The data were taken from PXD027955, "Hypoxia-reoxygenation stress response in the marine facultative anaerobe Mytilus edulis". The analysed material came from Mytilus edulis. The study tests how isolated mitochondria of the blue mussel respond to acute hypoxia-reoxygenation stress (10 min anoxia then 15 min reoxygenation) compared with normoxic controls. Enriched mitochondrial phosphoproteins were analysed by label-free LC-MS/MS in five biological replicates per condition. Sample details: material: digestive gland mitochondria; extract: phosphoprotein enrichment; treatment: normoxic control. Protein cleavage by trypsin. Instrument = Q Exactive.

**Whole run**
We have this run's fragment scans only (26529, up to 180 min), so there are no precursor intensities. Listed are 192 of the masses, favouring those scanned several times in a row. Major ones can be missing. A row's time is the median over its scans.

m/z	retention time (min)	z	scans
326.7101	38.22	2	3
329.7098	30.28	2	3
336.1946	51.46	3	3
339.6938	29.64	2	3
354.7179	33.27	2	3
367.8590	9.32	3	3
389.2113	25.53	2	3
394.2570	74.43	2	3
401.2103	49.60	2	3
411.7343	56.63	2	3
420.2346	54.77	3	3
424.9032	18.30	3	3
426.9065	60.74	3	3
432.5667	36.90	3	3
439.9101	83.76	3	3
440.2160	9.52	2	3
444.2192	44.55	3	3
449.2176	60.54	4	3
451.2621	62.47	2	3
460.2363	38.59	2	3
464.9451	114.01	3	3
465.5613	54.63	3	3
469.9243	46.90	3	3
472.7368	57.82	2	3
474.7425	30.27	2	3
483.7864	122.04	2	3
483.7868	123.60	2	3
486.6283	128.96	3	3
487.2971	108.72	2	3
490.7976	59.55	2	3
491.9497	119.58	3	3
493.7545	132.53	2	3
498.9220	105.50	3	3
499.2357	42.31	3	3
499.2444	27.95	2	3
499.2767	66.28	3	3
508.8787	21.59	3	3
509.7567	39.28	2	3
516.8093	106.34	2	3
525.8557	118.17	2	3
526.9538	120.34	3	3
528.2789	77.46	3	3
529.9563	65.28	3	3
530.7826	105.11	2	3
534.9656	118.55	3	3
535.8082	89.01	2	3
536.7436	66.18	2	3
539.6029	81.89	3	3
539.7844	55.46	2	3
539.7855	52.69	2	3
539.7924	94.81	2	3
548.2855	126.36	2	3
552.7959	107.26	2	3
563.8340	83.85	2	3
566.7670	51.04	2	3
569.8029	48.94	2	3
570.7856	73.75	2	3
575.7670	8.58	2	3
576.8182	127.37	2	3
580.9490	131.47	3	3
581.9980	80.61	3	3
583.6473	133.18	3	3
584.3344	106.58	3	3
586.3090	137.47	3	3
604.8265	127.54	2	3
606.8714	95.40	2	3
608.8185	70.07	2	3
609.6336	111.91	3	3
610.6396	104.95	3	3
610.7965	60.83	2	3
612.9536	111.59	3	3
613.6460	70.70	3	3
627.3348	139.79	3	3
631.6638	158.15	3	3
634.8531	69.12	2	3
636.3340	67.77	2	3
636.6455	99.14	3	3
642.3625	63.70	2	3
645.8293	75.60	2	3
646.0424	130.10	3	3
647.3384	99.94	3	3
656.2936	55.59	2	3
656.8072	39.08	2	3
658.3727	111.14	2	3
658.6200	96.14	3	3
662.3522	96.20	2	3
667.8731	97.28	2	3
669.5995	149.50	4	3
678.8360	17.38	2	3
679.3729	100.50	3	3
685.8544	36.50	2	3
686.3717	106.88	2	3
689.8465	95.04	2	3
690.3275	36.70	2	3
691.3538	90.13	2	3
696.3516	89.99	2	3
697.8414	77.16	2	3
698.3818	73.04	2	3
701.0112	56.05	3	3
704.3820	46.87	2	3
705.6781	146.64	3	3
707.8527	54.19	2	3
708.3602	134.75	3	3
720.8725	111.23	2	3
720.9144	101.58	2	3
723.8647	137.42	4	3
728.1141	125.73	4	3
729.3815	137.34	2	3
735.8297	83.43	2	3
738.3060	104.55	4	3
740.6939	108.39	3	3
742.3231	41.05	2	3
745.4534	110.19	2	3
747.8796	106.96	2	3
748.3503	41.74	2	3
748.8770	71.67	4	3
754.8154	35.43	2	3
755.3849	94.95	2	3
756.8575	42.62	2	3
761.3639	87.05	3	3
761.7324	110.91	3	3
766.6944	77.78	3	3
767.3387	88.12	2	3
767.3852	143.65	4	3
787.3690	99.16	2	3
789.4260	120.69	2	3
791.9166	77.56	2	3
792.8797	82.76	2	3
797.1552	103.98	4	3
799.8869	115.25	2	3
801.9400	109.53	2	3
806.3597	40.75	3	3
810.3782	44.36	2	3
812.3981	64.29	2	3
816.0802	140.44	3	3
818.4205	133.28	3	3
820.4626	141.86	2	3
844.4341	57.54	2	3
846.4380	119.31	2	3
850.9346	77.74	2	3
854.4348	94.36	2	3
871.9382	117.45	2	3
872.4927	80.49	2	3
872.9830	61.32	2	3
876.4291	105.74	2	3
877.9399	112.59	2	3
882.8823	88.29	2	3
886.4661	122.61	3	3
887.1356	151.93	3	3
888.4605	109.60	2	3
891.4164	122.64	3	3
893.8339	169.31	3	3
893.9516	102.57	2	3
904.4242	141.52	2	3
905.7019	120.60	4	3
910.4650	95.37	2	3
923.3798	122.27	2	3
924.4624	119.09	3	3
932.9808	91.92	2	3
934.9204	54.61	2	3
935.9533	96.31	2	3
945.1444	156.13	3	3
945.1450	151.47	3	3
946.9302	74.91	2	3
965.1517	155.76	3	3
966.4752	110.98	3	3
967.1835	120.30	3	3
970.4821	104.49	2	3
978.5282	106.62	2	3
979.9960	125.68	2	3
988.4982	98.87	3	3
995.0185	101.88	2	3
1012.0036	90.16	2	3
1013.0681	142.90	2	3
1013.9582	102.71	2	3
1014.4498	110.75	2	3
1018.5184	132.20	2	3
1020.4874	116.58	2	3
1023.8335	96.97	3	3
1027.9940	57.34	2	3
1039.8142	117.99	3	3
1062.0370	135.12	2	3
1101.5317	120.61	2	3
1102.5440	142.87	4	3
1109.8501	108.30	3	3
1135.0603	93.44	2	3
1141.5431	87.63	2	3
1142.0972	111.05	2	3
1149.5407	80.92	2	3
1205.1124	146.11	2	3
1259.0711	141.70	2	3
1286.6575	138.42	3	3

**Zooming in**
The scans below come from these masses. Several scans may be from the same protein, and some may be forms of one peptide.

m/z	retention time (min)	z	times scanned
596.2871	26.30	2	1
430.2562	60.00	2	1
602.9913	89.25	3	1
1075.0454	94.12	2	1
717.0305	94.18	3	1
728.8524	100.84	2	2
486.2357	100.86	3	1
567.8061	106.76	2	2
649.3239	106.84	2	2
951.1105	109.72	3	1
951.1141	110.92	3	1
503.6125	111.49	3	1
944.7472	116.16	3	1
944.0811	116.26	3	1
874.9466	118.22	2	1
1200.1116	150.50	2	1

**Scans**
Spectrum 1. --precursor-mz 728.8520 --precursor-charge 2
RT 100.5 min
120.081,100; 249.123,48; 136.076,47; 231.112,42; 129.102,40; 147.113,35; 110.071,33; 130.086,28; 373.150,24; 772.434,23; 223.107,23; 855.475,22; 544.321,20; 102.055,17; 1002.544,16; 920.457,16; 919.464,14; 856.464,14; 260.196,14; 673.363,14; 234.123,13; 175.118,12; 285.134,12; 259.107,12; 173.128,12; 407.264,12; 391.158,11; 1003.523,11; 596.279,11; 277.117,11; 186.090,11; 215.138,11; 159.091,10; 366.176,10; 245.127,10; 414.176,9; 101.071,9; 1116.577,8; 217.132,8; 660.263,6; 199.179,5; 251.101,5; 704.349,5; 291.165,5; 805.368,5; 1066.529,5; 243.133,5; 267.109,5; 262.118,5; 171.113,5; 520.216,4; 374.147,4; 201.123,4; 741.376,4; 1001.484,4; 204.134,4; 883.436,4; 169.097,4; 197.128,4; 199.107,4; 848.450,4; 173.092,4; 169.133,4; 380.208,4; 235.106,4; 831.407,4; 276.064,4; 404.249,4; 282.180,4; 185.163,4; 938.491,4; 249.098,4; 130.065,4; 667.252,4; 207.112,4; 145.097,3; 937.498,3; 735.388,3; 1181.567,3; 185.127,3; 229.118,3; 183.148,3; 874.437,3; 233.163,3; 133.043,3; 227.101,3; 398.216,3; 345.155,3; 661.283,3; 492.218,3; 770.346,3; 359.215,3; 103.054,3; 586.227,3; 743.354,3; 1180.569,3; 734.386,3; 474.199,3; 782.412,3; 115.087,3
What each peak is:
  147.113 y1 +K
  260.196 y2 +L
  407.264 y3 +F
  544.321 y4 +H
  673.363 y5 +E
  772.434 y6 +V
  919.464 y7 +M(ox)
  1066.529 y8 +F
  1180.569 y9 +N
  277.117 b2 +EF
  391.158 b3 +N
  129.102 y1-H2O
  130.086 y1-NH3
  1116.577 y9-CH4SO
  259.107 b2-H2O
  373.150 b3-H2O
  520.216 b4-H2O
  667.252 b5-H2O
  102.055 a1
  249.123 a2
  201.123 int(VE-CO)
  229.118 int(VE)
  234.123 int(FN-CO)
  249.098 int(EH-H2O)
  262.118 int(FN)
  267.109 int(EH)
  285.134 int(HF)
  366.176 int(VEH)
  398.216 int(HFL)
  414.176 int(EHF)
  110.071 Imm-H
  120.081 Imm-F
  1181.567 y9 13C
Potential peptides: {"EFNFM(ox)VEHFLK": "secure, 99%"}

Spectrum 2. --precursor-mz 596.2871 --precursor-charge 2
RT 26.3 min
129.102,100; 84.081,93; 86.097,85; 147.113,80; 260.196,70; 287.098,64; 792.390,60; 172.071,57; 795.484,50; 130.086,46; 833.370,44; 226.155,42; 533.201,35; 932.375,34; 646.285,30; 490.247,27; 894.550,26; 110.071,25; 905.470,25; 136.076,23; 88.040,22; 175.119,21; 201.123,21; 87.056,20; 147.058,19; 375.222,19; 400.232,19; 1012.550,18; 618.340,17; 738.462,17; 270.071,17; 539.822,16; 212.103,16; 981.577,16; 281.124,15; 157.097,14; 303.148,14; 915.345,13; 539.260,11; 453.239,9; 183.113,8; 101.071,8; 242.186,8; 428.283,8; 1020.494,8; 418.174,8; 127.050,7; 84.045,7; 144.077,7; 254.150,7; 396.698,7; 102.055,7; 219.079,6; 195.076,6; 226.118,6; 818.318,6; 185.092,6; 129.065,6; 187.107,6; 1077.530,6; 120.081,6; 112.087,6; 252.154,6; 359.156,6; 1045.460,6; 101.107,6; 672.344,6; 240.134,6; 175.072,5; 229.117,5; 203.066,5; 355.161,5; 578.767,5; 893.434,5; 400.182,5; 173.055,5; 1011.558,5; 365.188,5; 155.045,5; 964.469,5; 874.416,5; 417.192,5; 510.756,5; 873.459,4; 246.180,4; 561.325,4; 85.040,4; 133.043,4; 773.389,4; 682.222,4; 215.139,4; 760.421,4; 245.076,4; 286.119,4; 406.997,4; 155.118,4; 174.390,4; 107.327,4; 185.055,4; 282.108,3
What each peak is:
  147.113 y1 +K
  260.196 y2 +L
  375.222 y3 +D
  490.247 y4 +D
  618.340 y5 +K
  792.390 y6 +C(pam)
  396.698 y6^2
  905.470 y7 +I
  453.239 y7^2
  1020.494 y8 +D
  510.756 y8^2
  1077.530 y9 +G
  539.260 y9^2
  172.071 b2 +NG
  287.098 b3 +D
  400.182 b4 +I
  932.375 b8
  1045.460 b9 +L
  129.102 y1-H2O
  130.086 y1-NH3
  242.186 y2-H2O
  155.045 b2-NH3
  270.071 b3-NH3
  915.345 b8-NH3
  87.056 a1
  144.077 a2
  173.055 int(GD)
  201.123 int(DI-CO)
  229.117 int(DI)
  303.148 int(C(pam)K)
  359.156 int(KDD)
  418.174 int(C(pam)KD)
  533.201 int(C(pam)KDD)
  84.081 Imm-K-NH3
  86.097 Imm-L/I
  88.040 Imm-D
  101.107 Imm-K
Potential peptides: {"NGDIC(pam)KDDLK": "probable, 90%"}

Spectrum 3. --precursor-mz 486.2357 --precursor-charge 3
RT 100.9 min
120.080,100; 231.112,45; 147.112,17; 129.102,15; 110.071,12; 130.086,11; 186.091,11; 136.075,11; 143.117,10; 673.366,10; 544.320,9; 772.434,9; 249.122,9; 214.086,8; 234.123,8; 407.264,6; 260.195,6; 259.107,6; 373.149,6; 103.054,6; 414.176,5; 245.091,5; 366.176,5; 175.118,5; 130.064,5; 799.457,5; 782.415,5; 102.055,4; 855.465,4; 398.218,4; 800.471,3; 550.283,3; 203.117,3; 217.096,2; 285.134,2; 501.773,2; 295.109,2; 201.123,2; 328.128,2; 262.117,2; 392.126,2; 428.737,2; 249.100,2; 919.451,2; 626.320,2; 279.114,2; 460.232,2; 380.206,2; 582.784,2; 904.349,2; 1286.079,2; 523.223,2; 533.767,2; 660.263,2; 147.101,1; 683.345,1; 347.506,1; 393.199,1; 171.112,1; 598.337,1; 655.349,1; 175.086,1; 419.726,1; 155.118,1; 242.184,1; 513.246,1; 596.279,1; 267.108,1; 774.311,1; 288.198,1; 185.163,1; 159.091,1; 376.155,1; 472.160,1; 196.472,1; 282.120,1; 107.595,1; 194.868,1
The same neutral mass as scan 1, at another charge and at about the same time. Recurring here: scan 1's y1, y2, y3, y4, y5, y6 and y7.
What each peak is:
  147.112 y1 +K
  260.195 y2 +L
  407.264 y3 +F
  544.320 y4 +H
  673.366 y5 +E
  772.434 y6 +V
  919.451 y7 +M(ox)
  460.232 y7^2
  533.767 y8^2 +F
  129.102 y1-H2O
  130.086 y1-NH3
  242.184 y2-H2O
  655.349 y5-H2O
  855.465 y7-CH4SO
  501.773 y8-CH4SO^2
  259.107 b2-H2O
  373.149 b3-H2O
  102.055 a1
  249.122 a2
  234.123 int(FN-CO)
  262.117 int(FN)
  267.108 int(EH)
  285.134 int(HF)
  295.109 int(FM(ox))
  366.176 int(VEH)
  376.155 int(M(ox)VE)
  398.218 int(HFL)
  414.176 int(EHF)
  513.246 int(VEHF)
  523.223 int(FM(ox)VE)
  110.071 Imm-H
  120.080 Imm-F
Potential peptides: {"EFNFM(ox)VEHFLK": "secure, 99%"}

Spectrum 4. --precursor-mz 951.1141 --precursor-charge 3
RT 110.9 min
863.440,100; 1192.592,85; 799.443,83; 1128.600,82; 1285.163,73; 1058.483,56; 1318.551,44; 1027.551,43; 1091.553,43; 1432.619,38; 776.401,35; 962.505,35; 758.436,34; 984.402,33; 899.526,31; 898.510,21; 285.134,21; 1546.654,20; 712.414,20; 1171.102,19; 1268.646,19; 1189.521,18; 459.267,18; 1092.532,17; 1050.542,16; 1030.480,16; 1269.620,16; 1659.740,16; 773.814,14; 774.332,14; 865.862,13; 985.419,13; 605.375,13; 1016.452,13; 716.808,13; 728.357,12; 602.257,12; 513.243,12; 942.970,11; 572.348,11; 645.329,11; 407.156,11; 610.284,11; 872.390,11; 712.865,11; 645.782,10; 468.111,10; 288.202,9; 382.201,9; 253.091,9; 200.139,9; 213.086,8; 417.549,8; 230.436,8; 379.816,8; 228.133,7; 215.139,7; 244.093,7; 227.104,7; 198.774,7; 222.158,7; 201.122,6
What each peak is:
  288.202 y2 +LR
  459.267 y4 +GN
  572.348 y5 +L
  776.401 y7 +GM(ox)
  863.440 y8 +S
  962.505 y9 +V
  1091.553 y10 +E
  1192.592 y11 +T
  215.139 b2 +IT
  1058.483 b9
  1189.521 b10 +M
  1318.551 b11 +E
  1432.619 b12 +N
  716.808 b12^2
  1546.654 b13 +N
  773.814 b13^2
  1659.740 b14 +L
  712.414 y7-CH4SO
  799.443 y8-CH4SO
  898.510 y9-CH4SO
  1027.551 y10-CH4SO
  1128.600 y11-CH4SO
  872.390 b15-NH3^2
  1030.480 a9
  200.139 int(NL-CO)
  228.133 int(NL)
  244.093 int(EN)
Potential peptides: {"ITNDAREEEMENNLTEVSGM(ox)LGNLR": "secure, 99%"}

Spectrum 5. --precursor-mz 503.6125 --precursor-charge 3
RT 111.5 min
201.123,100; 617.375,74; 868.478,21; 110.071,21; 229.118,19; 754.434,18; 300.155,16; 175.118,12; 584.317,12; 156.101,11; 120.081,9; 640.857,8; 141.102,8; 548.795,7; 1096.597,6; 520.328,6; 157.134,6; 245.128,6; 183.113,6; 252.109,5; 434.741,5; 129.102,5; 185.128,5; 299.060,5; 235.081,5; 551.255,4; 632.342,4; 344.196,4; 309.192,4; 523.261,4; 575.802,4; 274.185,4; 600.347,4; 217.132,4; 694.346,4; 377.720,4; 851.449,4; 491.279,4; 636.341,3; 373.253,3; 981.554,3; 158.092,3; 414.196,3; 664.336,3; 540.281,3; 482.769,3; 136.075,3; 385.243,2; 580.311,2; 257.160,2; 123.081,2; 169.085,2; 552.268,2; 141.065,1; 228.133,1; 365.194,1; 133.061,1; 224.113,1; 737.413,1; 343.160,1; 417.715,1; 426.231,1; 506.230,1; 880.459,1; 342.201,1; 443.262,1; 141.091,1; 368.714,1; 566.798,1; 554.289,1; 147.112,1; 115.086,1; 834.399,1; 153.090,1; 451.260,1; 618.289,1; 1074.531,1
What each peak is:
  175.118 y1 +R
  274.185 y2 +V
  373.253 y3 +V
  520.328 y4 +F
  617.375 y5 +P
  309.192 y5^2
  754.434 y6 +H
  377.720 y6^2
  868.478 y7 +N
  434.741 y7^2
  981.554 y8 +I
  491.279 y8^2
  1096.597 y9 +D
  548.795 y9^2
  584.317 y10^2 +A
  640.857 y11^2 +L
  229.118 b2 +DI
  342.201 b3 +L
  158.092 y1-NH3
  257.160 y2-NH3
  600.347 y5-NH3
  737.413 y6-NH3
  851.449 y7-NH3
  426.231 y7-NH3^2
  482.769 y8-NH3^2
  540.281 y9-NH3^2
  575.802 y10-NH3^2
  632.342 y11-NH3^2
  201.123 a2
  157.134 int(LA-CO)
  185.128 int(LA)
  217.132 int(PF-CO)
  224.113 int(NH-CO)
  228.133 int(IN)
  245.128 int(PF)
  252.109 int(NH)
  300.155 int(LAD)
  343.160 int(DIN)
  344.196 int(PFV)
  365.194 int(INH)
  414.196 int(ADIN)
  443.262 int(PFVV)
  110.071 Imm-H
  120.081 Imm-F
Potential peptides: {"DILADINHPFVVR": "secure, 99%"}

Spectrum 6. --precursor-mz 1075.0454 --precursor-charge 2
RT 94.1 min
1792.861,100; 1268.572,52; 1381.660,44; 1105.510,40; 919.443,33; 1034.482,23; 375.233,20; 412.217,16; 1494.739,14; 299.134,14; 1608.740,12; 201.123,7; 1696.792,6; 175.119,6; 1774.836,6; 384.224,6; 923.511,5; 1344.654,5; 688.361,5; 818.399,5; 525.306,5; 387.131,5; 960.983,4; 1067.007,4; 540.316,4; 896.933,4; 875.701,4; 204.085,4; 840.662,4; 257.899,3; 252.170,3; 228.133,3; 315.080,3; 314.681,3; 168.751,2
What each peak is:
  175.119 y1 +R
  375.233 y3 +SL
  818.399 y8
  919.443 y9 +T
  1034.482 y10 +D
  1105.510 y11 +A
  1268.572 y12 +Y
  1381.660 y13 +L
  1494.739 y14 +I
  1792.861 y17 +PSN
  896.933 y17^2
  960.983 y18^2 +K
  1774.836 b17
  201.123 a2
  228.133 int(NI)
  299.134 int(PSN)
  412.217 int(PSNI)
  688.361 int(PSNILY)
Potential peptides: {"DLKPSNILYADTSGSPDSLR": "secure, 99%"}

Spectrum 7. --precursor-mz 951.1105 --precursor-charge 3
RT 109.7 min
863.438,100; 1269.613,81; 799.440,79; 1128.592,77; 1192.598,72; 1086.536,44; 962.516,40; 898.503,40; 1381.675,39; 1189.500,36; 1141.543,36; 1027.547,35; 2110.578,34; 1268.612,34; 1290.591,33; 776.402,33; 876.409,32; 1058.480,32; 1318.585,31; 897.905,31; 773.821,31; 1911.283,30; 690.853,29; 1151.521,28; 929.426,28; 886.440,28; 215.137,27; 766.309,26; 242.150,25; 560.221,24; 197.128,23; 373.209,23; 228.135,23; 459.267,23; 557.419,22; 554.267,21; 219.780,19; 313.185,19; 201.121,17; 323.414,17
The same precursor as scan 4. Shared peaks include that scan's b9, b10, b13^2, y4, y7, y8, y9 and y11.
What each peak is:
  459.267 y4
  776.402 y7 +GM(ox)L
  863.438 y8 +S
  962.516 y9 +V
  1192.598 y11 +TE
  215.137 b2 +IT
  929.426 b8
  1058.480 b9 +E
  1189.500 b10 +M
  773.821 b13^2 +ENN
  799.440 y8-CH4SO
  898.503 y9-CH4SO
  1027.547 y10-CH4SO
  1128.592 y11-CH4SO
  197.128 b2-H2O
Potential peptides: {"ITNDAREEEMENNLTEVSGM(ox)LGNLR": "probable, 90%"}

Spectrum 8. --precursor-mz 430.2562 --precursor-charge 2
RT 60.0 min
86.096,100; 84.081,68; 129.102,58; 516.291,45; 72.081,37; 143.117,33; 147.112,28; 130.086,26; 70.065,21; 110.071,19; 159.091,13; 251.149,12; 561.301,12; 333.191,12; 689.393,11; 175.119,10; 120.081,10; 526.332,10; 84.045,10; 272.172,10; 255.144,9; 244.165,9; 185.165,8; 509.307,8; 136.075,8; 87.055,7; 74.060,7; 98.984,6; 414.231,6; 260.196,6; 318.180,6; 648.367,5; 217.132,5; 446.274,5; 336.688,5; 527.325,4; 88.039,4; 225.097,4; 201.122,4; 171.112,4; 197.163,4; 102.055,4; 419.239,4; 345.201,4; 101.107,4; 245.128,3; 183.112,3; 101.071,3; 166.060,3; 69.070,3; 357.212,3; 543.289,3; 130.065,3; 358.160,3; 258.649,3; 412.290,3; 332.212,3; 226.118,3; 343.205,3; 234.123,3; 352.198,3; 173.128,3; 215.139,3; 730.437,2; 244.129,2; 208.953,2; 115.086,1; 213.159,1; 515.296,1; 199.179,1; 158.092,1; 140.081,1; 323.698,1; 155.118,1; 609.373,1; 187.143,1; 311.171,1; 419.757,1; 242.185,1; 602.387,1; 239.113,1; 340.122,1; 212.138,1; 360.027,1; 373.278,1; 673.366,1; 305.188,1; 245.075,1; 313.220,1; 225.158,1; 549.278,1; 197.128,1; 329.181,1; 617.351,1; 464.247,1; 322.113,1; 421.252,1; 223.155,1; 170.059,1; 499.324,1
What each peak is:
  147.112 y1 +K
  333.191 y2 +W
  446.274 y3 +I
  561.301 y4 +D
  689.393 y5 +K
  345.201 y5^2
  171.112 b2 +GL
  414.231 b4 +KD
  129.102 y1-H2O
  130.086 y1-NH3
  543.289 y4-H2O
  336.688 y5-NH3^2
  509.307 b5-H2O
  143.117 a2
  421.252 prec-H2O^2
  357.212 int(LKD)
  84.081 Imm-K-NH3
  86.096 Imm-L/I
  88.039 Imm-D
  101.107 Imm-K
  159.091 Imm-W
Potential peptides: {"GLKDIWK": "favoured, 80%", "another sequence or form": "outside chance, 20%"}

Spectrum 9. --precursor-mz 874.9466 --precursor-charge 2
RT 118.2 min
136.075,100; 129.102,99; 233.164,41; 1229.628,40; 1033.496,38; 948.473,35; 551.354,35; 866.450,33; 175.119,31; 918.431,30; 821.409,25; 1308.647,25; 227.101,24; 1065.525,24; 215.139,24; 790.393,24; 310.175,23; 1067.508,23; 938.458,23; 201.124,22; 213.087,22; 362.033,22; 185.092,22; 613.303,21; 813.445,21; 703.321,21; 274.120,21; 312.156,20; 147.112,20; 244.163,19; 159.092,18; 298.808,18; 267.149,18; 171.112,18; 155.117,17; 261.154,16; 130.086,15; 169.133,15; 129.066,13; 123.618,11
What each peak is:
  147.112 y1 +K
  310.175 y2 +Y
  551.354 y4 +KL
  813.445 y6 +FD
  1229.628 y10
  821.409 b7
  129.102 y1-H2O
  130.086 y1-NH3
  918.431 b8-H2O
  136.075 Imm-Y
Potential peptides: {"QPFFSTIDFDKLYK": "probable, 90%"}

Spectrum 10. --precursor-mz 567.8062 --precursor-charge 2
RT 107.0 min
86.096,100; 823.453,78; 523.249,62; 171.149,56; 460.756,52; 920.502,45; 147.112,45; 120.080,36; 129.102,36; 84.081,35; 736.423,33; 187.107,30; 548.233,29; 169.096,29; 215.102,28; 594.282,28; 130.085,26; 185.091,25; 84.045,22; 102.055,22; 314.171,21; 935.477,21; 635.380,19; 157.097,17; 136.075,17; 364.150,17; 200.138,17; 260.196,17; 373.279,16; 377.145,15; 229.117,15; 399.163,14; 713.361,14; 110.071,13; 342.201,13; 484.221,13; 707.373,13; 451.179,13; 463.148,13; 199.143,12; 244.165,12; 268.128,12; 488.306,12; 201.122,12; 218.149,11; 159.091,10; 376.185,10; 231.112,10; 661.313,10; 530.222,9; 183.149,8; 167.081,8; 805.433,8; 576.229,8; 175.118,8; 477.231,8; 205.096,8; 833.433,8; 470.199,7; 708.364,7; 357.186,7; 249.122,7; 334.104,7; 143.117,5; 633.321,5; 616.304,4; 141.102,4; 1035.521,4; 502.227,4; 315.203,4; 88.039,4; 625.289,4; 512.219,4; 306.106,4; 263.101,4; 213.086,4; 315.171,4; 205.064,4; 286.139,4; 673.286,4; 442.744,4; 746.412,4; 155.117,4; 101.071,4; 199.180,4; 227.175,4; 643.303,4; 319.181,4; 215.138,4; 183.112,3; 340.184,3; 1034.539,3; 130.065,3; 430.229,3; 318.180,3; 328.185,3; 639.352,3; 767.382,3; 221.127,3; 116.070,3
What each peak is:
  147.112 y1 +K
  260.196 y2 +L
  373.279 y3 +L
  488.306 y4 +D
  635.380 y5 +F
  736.423 y6 +T
  823.453 y7 +S
  920.502 y8 +P
  460.756 y8^2
  215.102 b2 +VD
  129.102 y1-H2O
  130.085 y1-NH3
  187.107 a2
  268.128 int(PST-H2O)
  286.139 int(PST)
  342.201 int(DLL)
  364.150 int(TFD)
  376.185 int(FDL)
  451.179 int(STFD)
  477.231 int(TFDL)
  548.233 int(PSTFD)
  661.313 int(PSTFDL)
  84.081 Imm-K-NH3
  86.096 Imm-L/I
  88.039 Imm-D
  120.080 Imm-F
Potential peptides: {"VDPSTFDLLK": "secure, 99%"}

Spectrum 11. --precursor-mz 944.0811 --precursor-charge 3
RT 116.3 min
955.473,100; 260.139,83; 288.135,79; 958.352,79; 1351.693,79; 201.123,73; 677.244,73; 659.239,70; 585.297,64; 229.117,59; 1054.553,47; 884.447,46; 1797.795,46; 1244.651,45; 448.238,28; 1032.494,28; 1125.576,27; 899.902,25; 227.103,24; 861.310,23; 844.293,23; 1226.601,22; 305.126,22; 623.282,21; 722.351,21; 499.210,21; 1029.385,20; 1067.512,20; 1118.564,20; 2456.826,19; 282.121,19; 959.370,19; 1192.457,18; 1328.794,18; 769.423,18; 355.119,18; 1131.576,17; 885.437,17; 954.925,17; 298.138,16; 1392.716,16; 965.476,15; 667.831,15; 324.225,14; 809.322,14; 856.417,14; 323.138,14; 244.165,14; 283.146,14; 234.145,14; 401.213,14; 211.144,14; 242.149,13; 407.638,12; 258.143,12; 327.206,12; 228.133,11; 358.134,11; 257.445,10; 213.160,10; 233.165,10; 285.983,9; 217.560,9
What each peak is:
  234.145 y2 +SK
  448.238 y4 +DV
  585.297 y5 +H
  769.423 y7 +AL
  884.447 y8 +D
  955.473 y9 +A
  1054.553 y10 +V
  1125.576 y11 +A
  1351.693 y13 +PE
  1797.795 y18
  288.135 b2 +TW
  401.213 b3 +L
  667.831 y13-NH3^2
  954.925 y19-NH3^2
  260.139 a2
  242.149 int(AVA)
  298.138 int(PEA)
Potential peptides: {"TWLDAC(cam)SAQGGGDC(cam)PEAVADALHDVSK": "probable, 90%"}

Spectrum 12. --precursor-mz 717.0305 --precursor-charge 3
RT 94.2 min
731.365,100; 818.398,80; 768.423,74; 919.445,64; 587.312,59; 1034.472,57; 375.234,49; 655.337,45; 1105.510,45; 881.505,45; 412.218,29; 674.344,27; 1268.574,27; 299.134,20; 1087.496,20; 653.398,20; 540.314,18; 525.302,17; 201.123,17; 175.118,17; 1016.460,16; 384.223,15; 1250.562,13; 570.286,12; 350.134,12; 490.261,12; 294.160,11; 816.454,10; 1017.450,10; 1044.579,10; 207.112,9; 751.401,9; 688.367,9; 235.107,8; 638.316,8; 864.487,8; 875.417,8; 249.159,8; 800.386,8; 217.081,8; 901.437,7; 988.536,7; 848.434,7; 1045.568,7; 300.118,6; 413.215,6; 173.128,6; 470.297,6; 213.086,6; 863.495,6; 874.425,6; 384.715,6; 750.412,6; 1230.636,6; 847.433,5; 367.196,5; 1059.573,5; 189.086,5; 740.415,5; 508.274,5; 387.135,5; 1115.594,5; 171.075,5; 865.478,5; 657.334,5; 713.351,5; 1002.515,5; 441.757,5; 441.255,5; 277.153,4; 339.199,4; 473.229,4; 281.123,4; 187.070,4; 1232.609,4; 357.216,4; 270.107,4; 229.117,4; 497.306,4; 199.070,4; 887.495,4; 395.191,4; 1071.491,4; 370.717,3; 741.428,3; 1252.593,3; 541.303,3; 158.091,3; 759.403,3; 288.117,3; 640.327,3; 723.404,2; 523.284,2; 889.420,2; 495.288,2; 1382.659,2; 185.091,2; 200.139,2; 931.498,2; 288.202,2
The same neutral mass as scan 6, in a different charge state and at about the same time. Recurring here: that scan's y1, y3, y8, y9, y10, y11 and y12.
What each peak is:
  175.118 y1 +R
  288.202 y2 +L
  375.234 y3 +S
  490.261 y4 +D
  587.312 y5 +P
  294.160 y5^2
  674.344 y6 +S
  731.365 y7 +G
  818.398 y8 +S
  919.445 y9 +T
  1034.472 y10 +D
  1105.510 y11 +A
  1268.574 y12 +Y
  229.117 b2 +DL
  357.216 b3 +K
  655.337 b6 +PSN
  768.423 b7 +I
  384.715 b7^2
  881.505 b8 +L
  441.255 b8^2
  1230.636 b11 +YAD
  158.091 y1-NH3
  473.229 y4-NH3
  570.286 y5-NH3
  713.351 y7-H2O
  800.386 y8-H2O
  901.437 y9-H2O
  1016.460 y10-H2O
  1017.450 y10-NH3
  1087.496 y11-H2O
  1250.562 y12-H2O
  339.199 b3-H2O
  523.284 b5-H2O
  638.316 b6-NH3
  750.412 b7-H2O
  751.401 b7-NH3
  863.495 b8-H2O
  864.487 b8-NH3
  657.334 b12-H2O^2
  201.123 a2
  171.075 int(TS-H2O)
  185.091 int(PS)
  187.070 int(AD)
  189.086 int(TS)
  199.070 int(DT-H2O)
  207.112 int(YA-CO)
  213.086 int(PD)
  217.081 int(DT)
  235.107 int(YA)
  249.159 int(LY-CO)
  270.107 int(ADT-H2O)
  277.153 int(LY)
  281.123 int(PSN-H2O)
  288.117 int(ADT)
  299.134 int(PSN)
  300.118 int(SPD)
  350.134 int(YAD)
  412.218 int(PSNI)
  525.302 int(PSNIL)
  688.367 int(PSNILY)
  441.757 b8^2 13C
Potential peptides: {"DLKPSNILYADTSGSPDSLR": "secure, 99%"}

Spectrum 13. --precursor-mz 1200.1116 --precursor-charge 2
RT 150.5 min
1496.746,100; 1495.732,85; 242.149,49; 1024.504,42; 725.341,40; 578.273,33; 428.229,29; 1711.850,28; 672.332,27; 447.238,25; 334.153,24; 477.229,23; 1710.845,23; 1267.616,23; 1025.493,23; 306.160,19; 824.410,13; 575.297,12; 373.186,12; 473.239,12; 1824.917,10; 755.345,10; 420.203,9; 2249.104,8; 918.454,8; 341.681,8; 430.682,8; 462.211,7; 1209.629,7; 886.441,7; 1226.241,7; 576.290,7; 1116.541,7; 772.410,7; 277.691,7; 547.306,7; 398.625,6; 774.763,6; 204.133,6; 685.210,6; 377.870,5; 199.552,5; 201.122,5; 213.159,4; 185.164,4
What each peak is: nothing assigned
Potential peptides: no confident match

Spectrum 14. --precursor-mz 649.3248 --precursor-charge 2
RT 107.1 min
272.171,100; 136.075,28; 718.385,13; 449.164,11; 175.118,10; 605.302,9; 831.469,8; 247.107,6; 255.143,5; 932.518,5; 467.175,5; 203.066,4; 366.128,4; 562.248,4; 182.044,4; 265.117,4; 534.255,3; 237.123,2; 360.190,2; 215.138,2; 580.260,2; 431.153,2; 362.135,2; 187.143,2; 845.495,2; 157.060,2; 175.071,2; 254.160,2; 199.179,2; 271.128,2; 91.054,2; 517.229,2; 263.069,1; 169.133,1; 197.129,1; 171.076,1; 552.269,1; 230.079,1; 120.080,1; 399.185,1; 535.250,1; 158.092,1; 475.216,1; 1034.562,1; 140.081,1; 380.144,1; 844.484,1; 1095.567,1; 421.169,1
What each peak is:
  175.118 y1 +R
  272.171 y2 +P
  605.302 y5 +AFD
  718.385 y6 +I
  831.469 y7 +L
  932.518 y8 +T
  203.066 b2 +SD
  366.128 b3 +Y
  467.175 b4 +T
  580.260 b5 +L
  158.092 y1-NH3
  254.160 y2-H2O
  255.143 y2-NH3
  449.164 b4-H2O
  562.248 b5-H2O
  175.071 a2
  187.143 int(TL-CO)
  197.129 int(TL-H2O)
  215.138 int(TL)
  237.123 int(YT-CO)
  247.107 int(YT-H2O)
  265.117 int(YT)
  362.135 int(DYT-H2O)
  380.144 int(DYT)
  120.080 Imm-F
  136.075 Imm-Y
Potential peptides: {"SDYTLIAFDPR": "secure, 99%"}

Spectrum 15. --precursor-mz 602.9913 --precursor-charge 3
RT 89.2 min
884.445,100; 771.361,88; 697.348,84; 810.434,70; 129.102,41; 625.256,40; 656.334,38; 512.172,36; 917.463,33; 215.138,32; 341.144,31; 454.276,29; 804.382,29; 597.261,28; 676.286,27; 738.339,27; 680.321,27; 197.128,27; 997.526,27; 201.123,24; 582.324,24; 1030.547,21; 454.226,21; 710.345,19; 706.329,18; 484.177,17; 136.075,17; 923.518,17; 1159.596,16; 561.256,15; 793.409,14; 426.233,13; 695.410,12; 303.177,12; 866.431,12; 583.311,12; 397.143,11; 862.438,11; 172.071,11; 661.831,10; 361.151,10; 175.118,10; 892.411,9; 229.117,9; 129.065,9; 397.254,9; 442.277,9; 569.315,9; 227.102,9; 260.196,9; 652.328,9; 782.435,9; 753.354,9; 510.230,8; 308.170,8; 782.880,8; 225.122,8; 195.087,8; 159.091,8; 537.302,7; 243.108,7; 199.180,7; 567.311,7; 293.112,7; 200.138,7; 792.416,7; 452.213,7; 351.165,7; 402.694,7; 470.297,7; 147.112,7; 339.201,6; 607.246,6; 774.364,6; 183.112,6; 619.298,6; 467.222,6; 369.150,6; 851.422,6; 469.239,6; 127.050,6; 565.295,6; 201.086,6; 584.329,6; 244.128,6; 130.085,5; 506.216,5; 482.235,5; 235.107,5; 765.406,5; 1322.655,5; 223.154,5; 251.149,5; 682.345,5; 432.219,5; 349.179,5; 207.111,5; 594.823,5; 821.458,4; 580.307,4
What each peak is:
  147.112 y1 +K
  260.196 y2 +I
  397.254 y3 +H
  454.276 y4 +G
  656.334 y6 +SD
  771.361 y7 +D
  884.445 y8 +L
  997.526 y9 +L
  229.117 b2 +DL
  583.311 b5 +KPE
  697.348 b6 +N
  349.179 b6^2
  810.434 b7 +I
  923.518 b8 +L
  129.102 y1-H2O
  130.085 y1-NH3
  753.354 y7-H2O
  866.431 y8-H2O
  339.201 b3-H2O
  565.295 b5-H2O
  680.321 b6-NH3
  792.416 b7-H2O
  793.409 b7-NH3
  567.311 b10-H2O^2
  201.123 a2
  782.435 a7
  195.087 int(GH)
  223.154 int(HI-CO)
  227.102 int(PE)
  251.149 int(HI)
  308.170 int(GHI)
  341.144 int(PEN)
  397.143 int(SDGH)
  454.226 int(PENI)
  469.239 int(KPEN)
Potential peptides: {"DLKPENILLDSDGHIK": "secure, 99%"}

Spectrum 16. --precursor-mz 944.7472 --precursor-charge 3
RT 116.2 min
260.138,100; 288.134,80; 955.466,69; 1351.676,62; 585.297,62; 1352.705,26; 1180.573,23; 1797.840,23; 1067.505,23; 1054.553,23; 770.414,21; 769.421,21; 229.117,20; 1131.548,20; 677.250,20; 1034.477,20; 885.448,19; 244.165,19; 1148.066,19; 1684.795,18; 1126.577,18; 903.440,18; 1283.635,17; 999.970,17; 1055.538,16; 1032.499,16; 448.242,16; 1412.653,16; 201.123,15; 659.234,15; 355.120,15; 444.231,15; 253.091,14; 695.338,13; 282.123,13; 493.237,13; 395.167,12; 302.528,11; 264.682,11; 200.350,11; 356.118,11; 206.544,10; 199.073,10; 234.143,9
What each peak is:
  234.143 y2 +SK
  448.242 y4 +DV
  585.297 y5 +H
  769.421 y7 +AL
  955.466 y9 +AD
  1054.553 y10 +V
  1351.676 y13 +PEA
  1797.840 y18
  288.134 b2 +TW
  260.138 a2
  201.123 int(LD-CO)
  229.117 int(LD)
  253.091 int(HD)
Potential peptides: {"TWLDAC(cam)SAQ(deam)GGGDC(cam)PEAVADALHDVSK isolated at M+1": "uncertain, 55%", "TWLDAC(cam)SAQGGGDC(cam)PEAVADALHDVSK isolated at M+2": "outside chance, 35%"}

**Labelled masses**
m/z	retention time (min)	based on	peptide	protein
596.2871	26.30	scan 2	NGDIC(pam)KDDLK	BPHL (A0A8S3RQD6)
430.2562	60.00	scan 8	GLKDIWK (uncertain)	BPHL (A0A8S3RQD6), if the peptide is right
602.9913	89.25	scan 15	DLKPENILLDSDGHIK	non-specific serine/threonine protein kinase (A0A8S3RZG8)
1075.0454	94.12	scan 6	DLKPSNILYADTSGSPDSLR	non-specific serine/threonine protein kinase (A0A8S3RZG8)
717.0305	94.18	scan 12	DLKPSNILYADTSGSPDSLR	non-specific serine/threonine protein kinase (A0A8S3RZG8)
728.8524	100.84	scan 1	EFNFM(ox)VEHFLK	BPHL (A0A8S3RQD6)
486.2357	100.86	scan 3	EFNFM(ox)VEHFLK	BPHL (A0A8S3RQD6)
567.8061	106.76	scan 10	VDPSTFDLLK	non-specific serine/threonine protein kinase (A0A8S3RZG8)
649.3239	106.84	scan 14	SDYTLIAFDPR	BPHL (A0A8S3RQD6)
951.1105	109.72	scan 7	ITNDAREEEMENNLTEVSGM(ox)LGNLR	Synaptosomal-associated protein (A0A8S3VAL0)
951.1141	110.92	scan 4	ITNDAREEEMENNLTEVSGM(ox)LGNLR	Synaptosomal-associated protein (A0A8S3VAL0)
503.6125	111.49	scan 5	DILADINHPFVVR	non-specific serine/threonine protein kinase (A0A8S3RZG8)
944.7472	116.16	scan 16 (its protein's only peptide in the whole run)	TWLDAC(cam)SAQ(deam)GGGDC(cam)PEAVADALHDVSK isolated at M+1 (uncertain)	VWFA domain-containing protein (A0A8S3Q504) (rests on one peptide)
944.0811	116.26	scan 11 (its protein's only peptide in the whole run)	TWLDAC(cam)SAQGGGDC(cam)PEAVADALHDVSK	VWFA domain-containing protein (A0A8S3Q504) (rests on one peptide)
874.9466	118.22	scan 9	QPFFSTIDFDKLYK	non-specific serine/threonine protein kinase (A0A8S3RZG8)
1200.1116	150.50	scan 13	unknown	-

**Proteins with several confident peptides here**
- Scans 1, 2, 3 and 14: 3 peptides of BPHL (MEDL_25246, A0A8S3RQD6). These scans cover residues 113-123, 247-256 and 307-317 of its 319 residues. Scan 8 may belong here too.
- Scans 5, 6, 9, 10, 12 and 15: 5 peptides of non-specific serine/threonine protein kinase (MEDL_26216, A0A8S3RZG8). These scans cover residues 54-63, 111-123, 184-199, 315-328 and 516-535 of its 656 residues.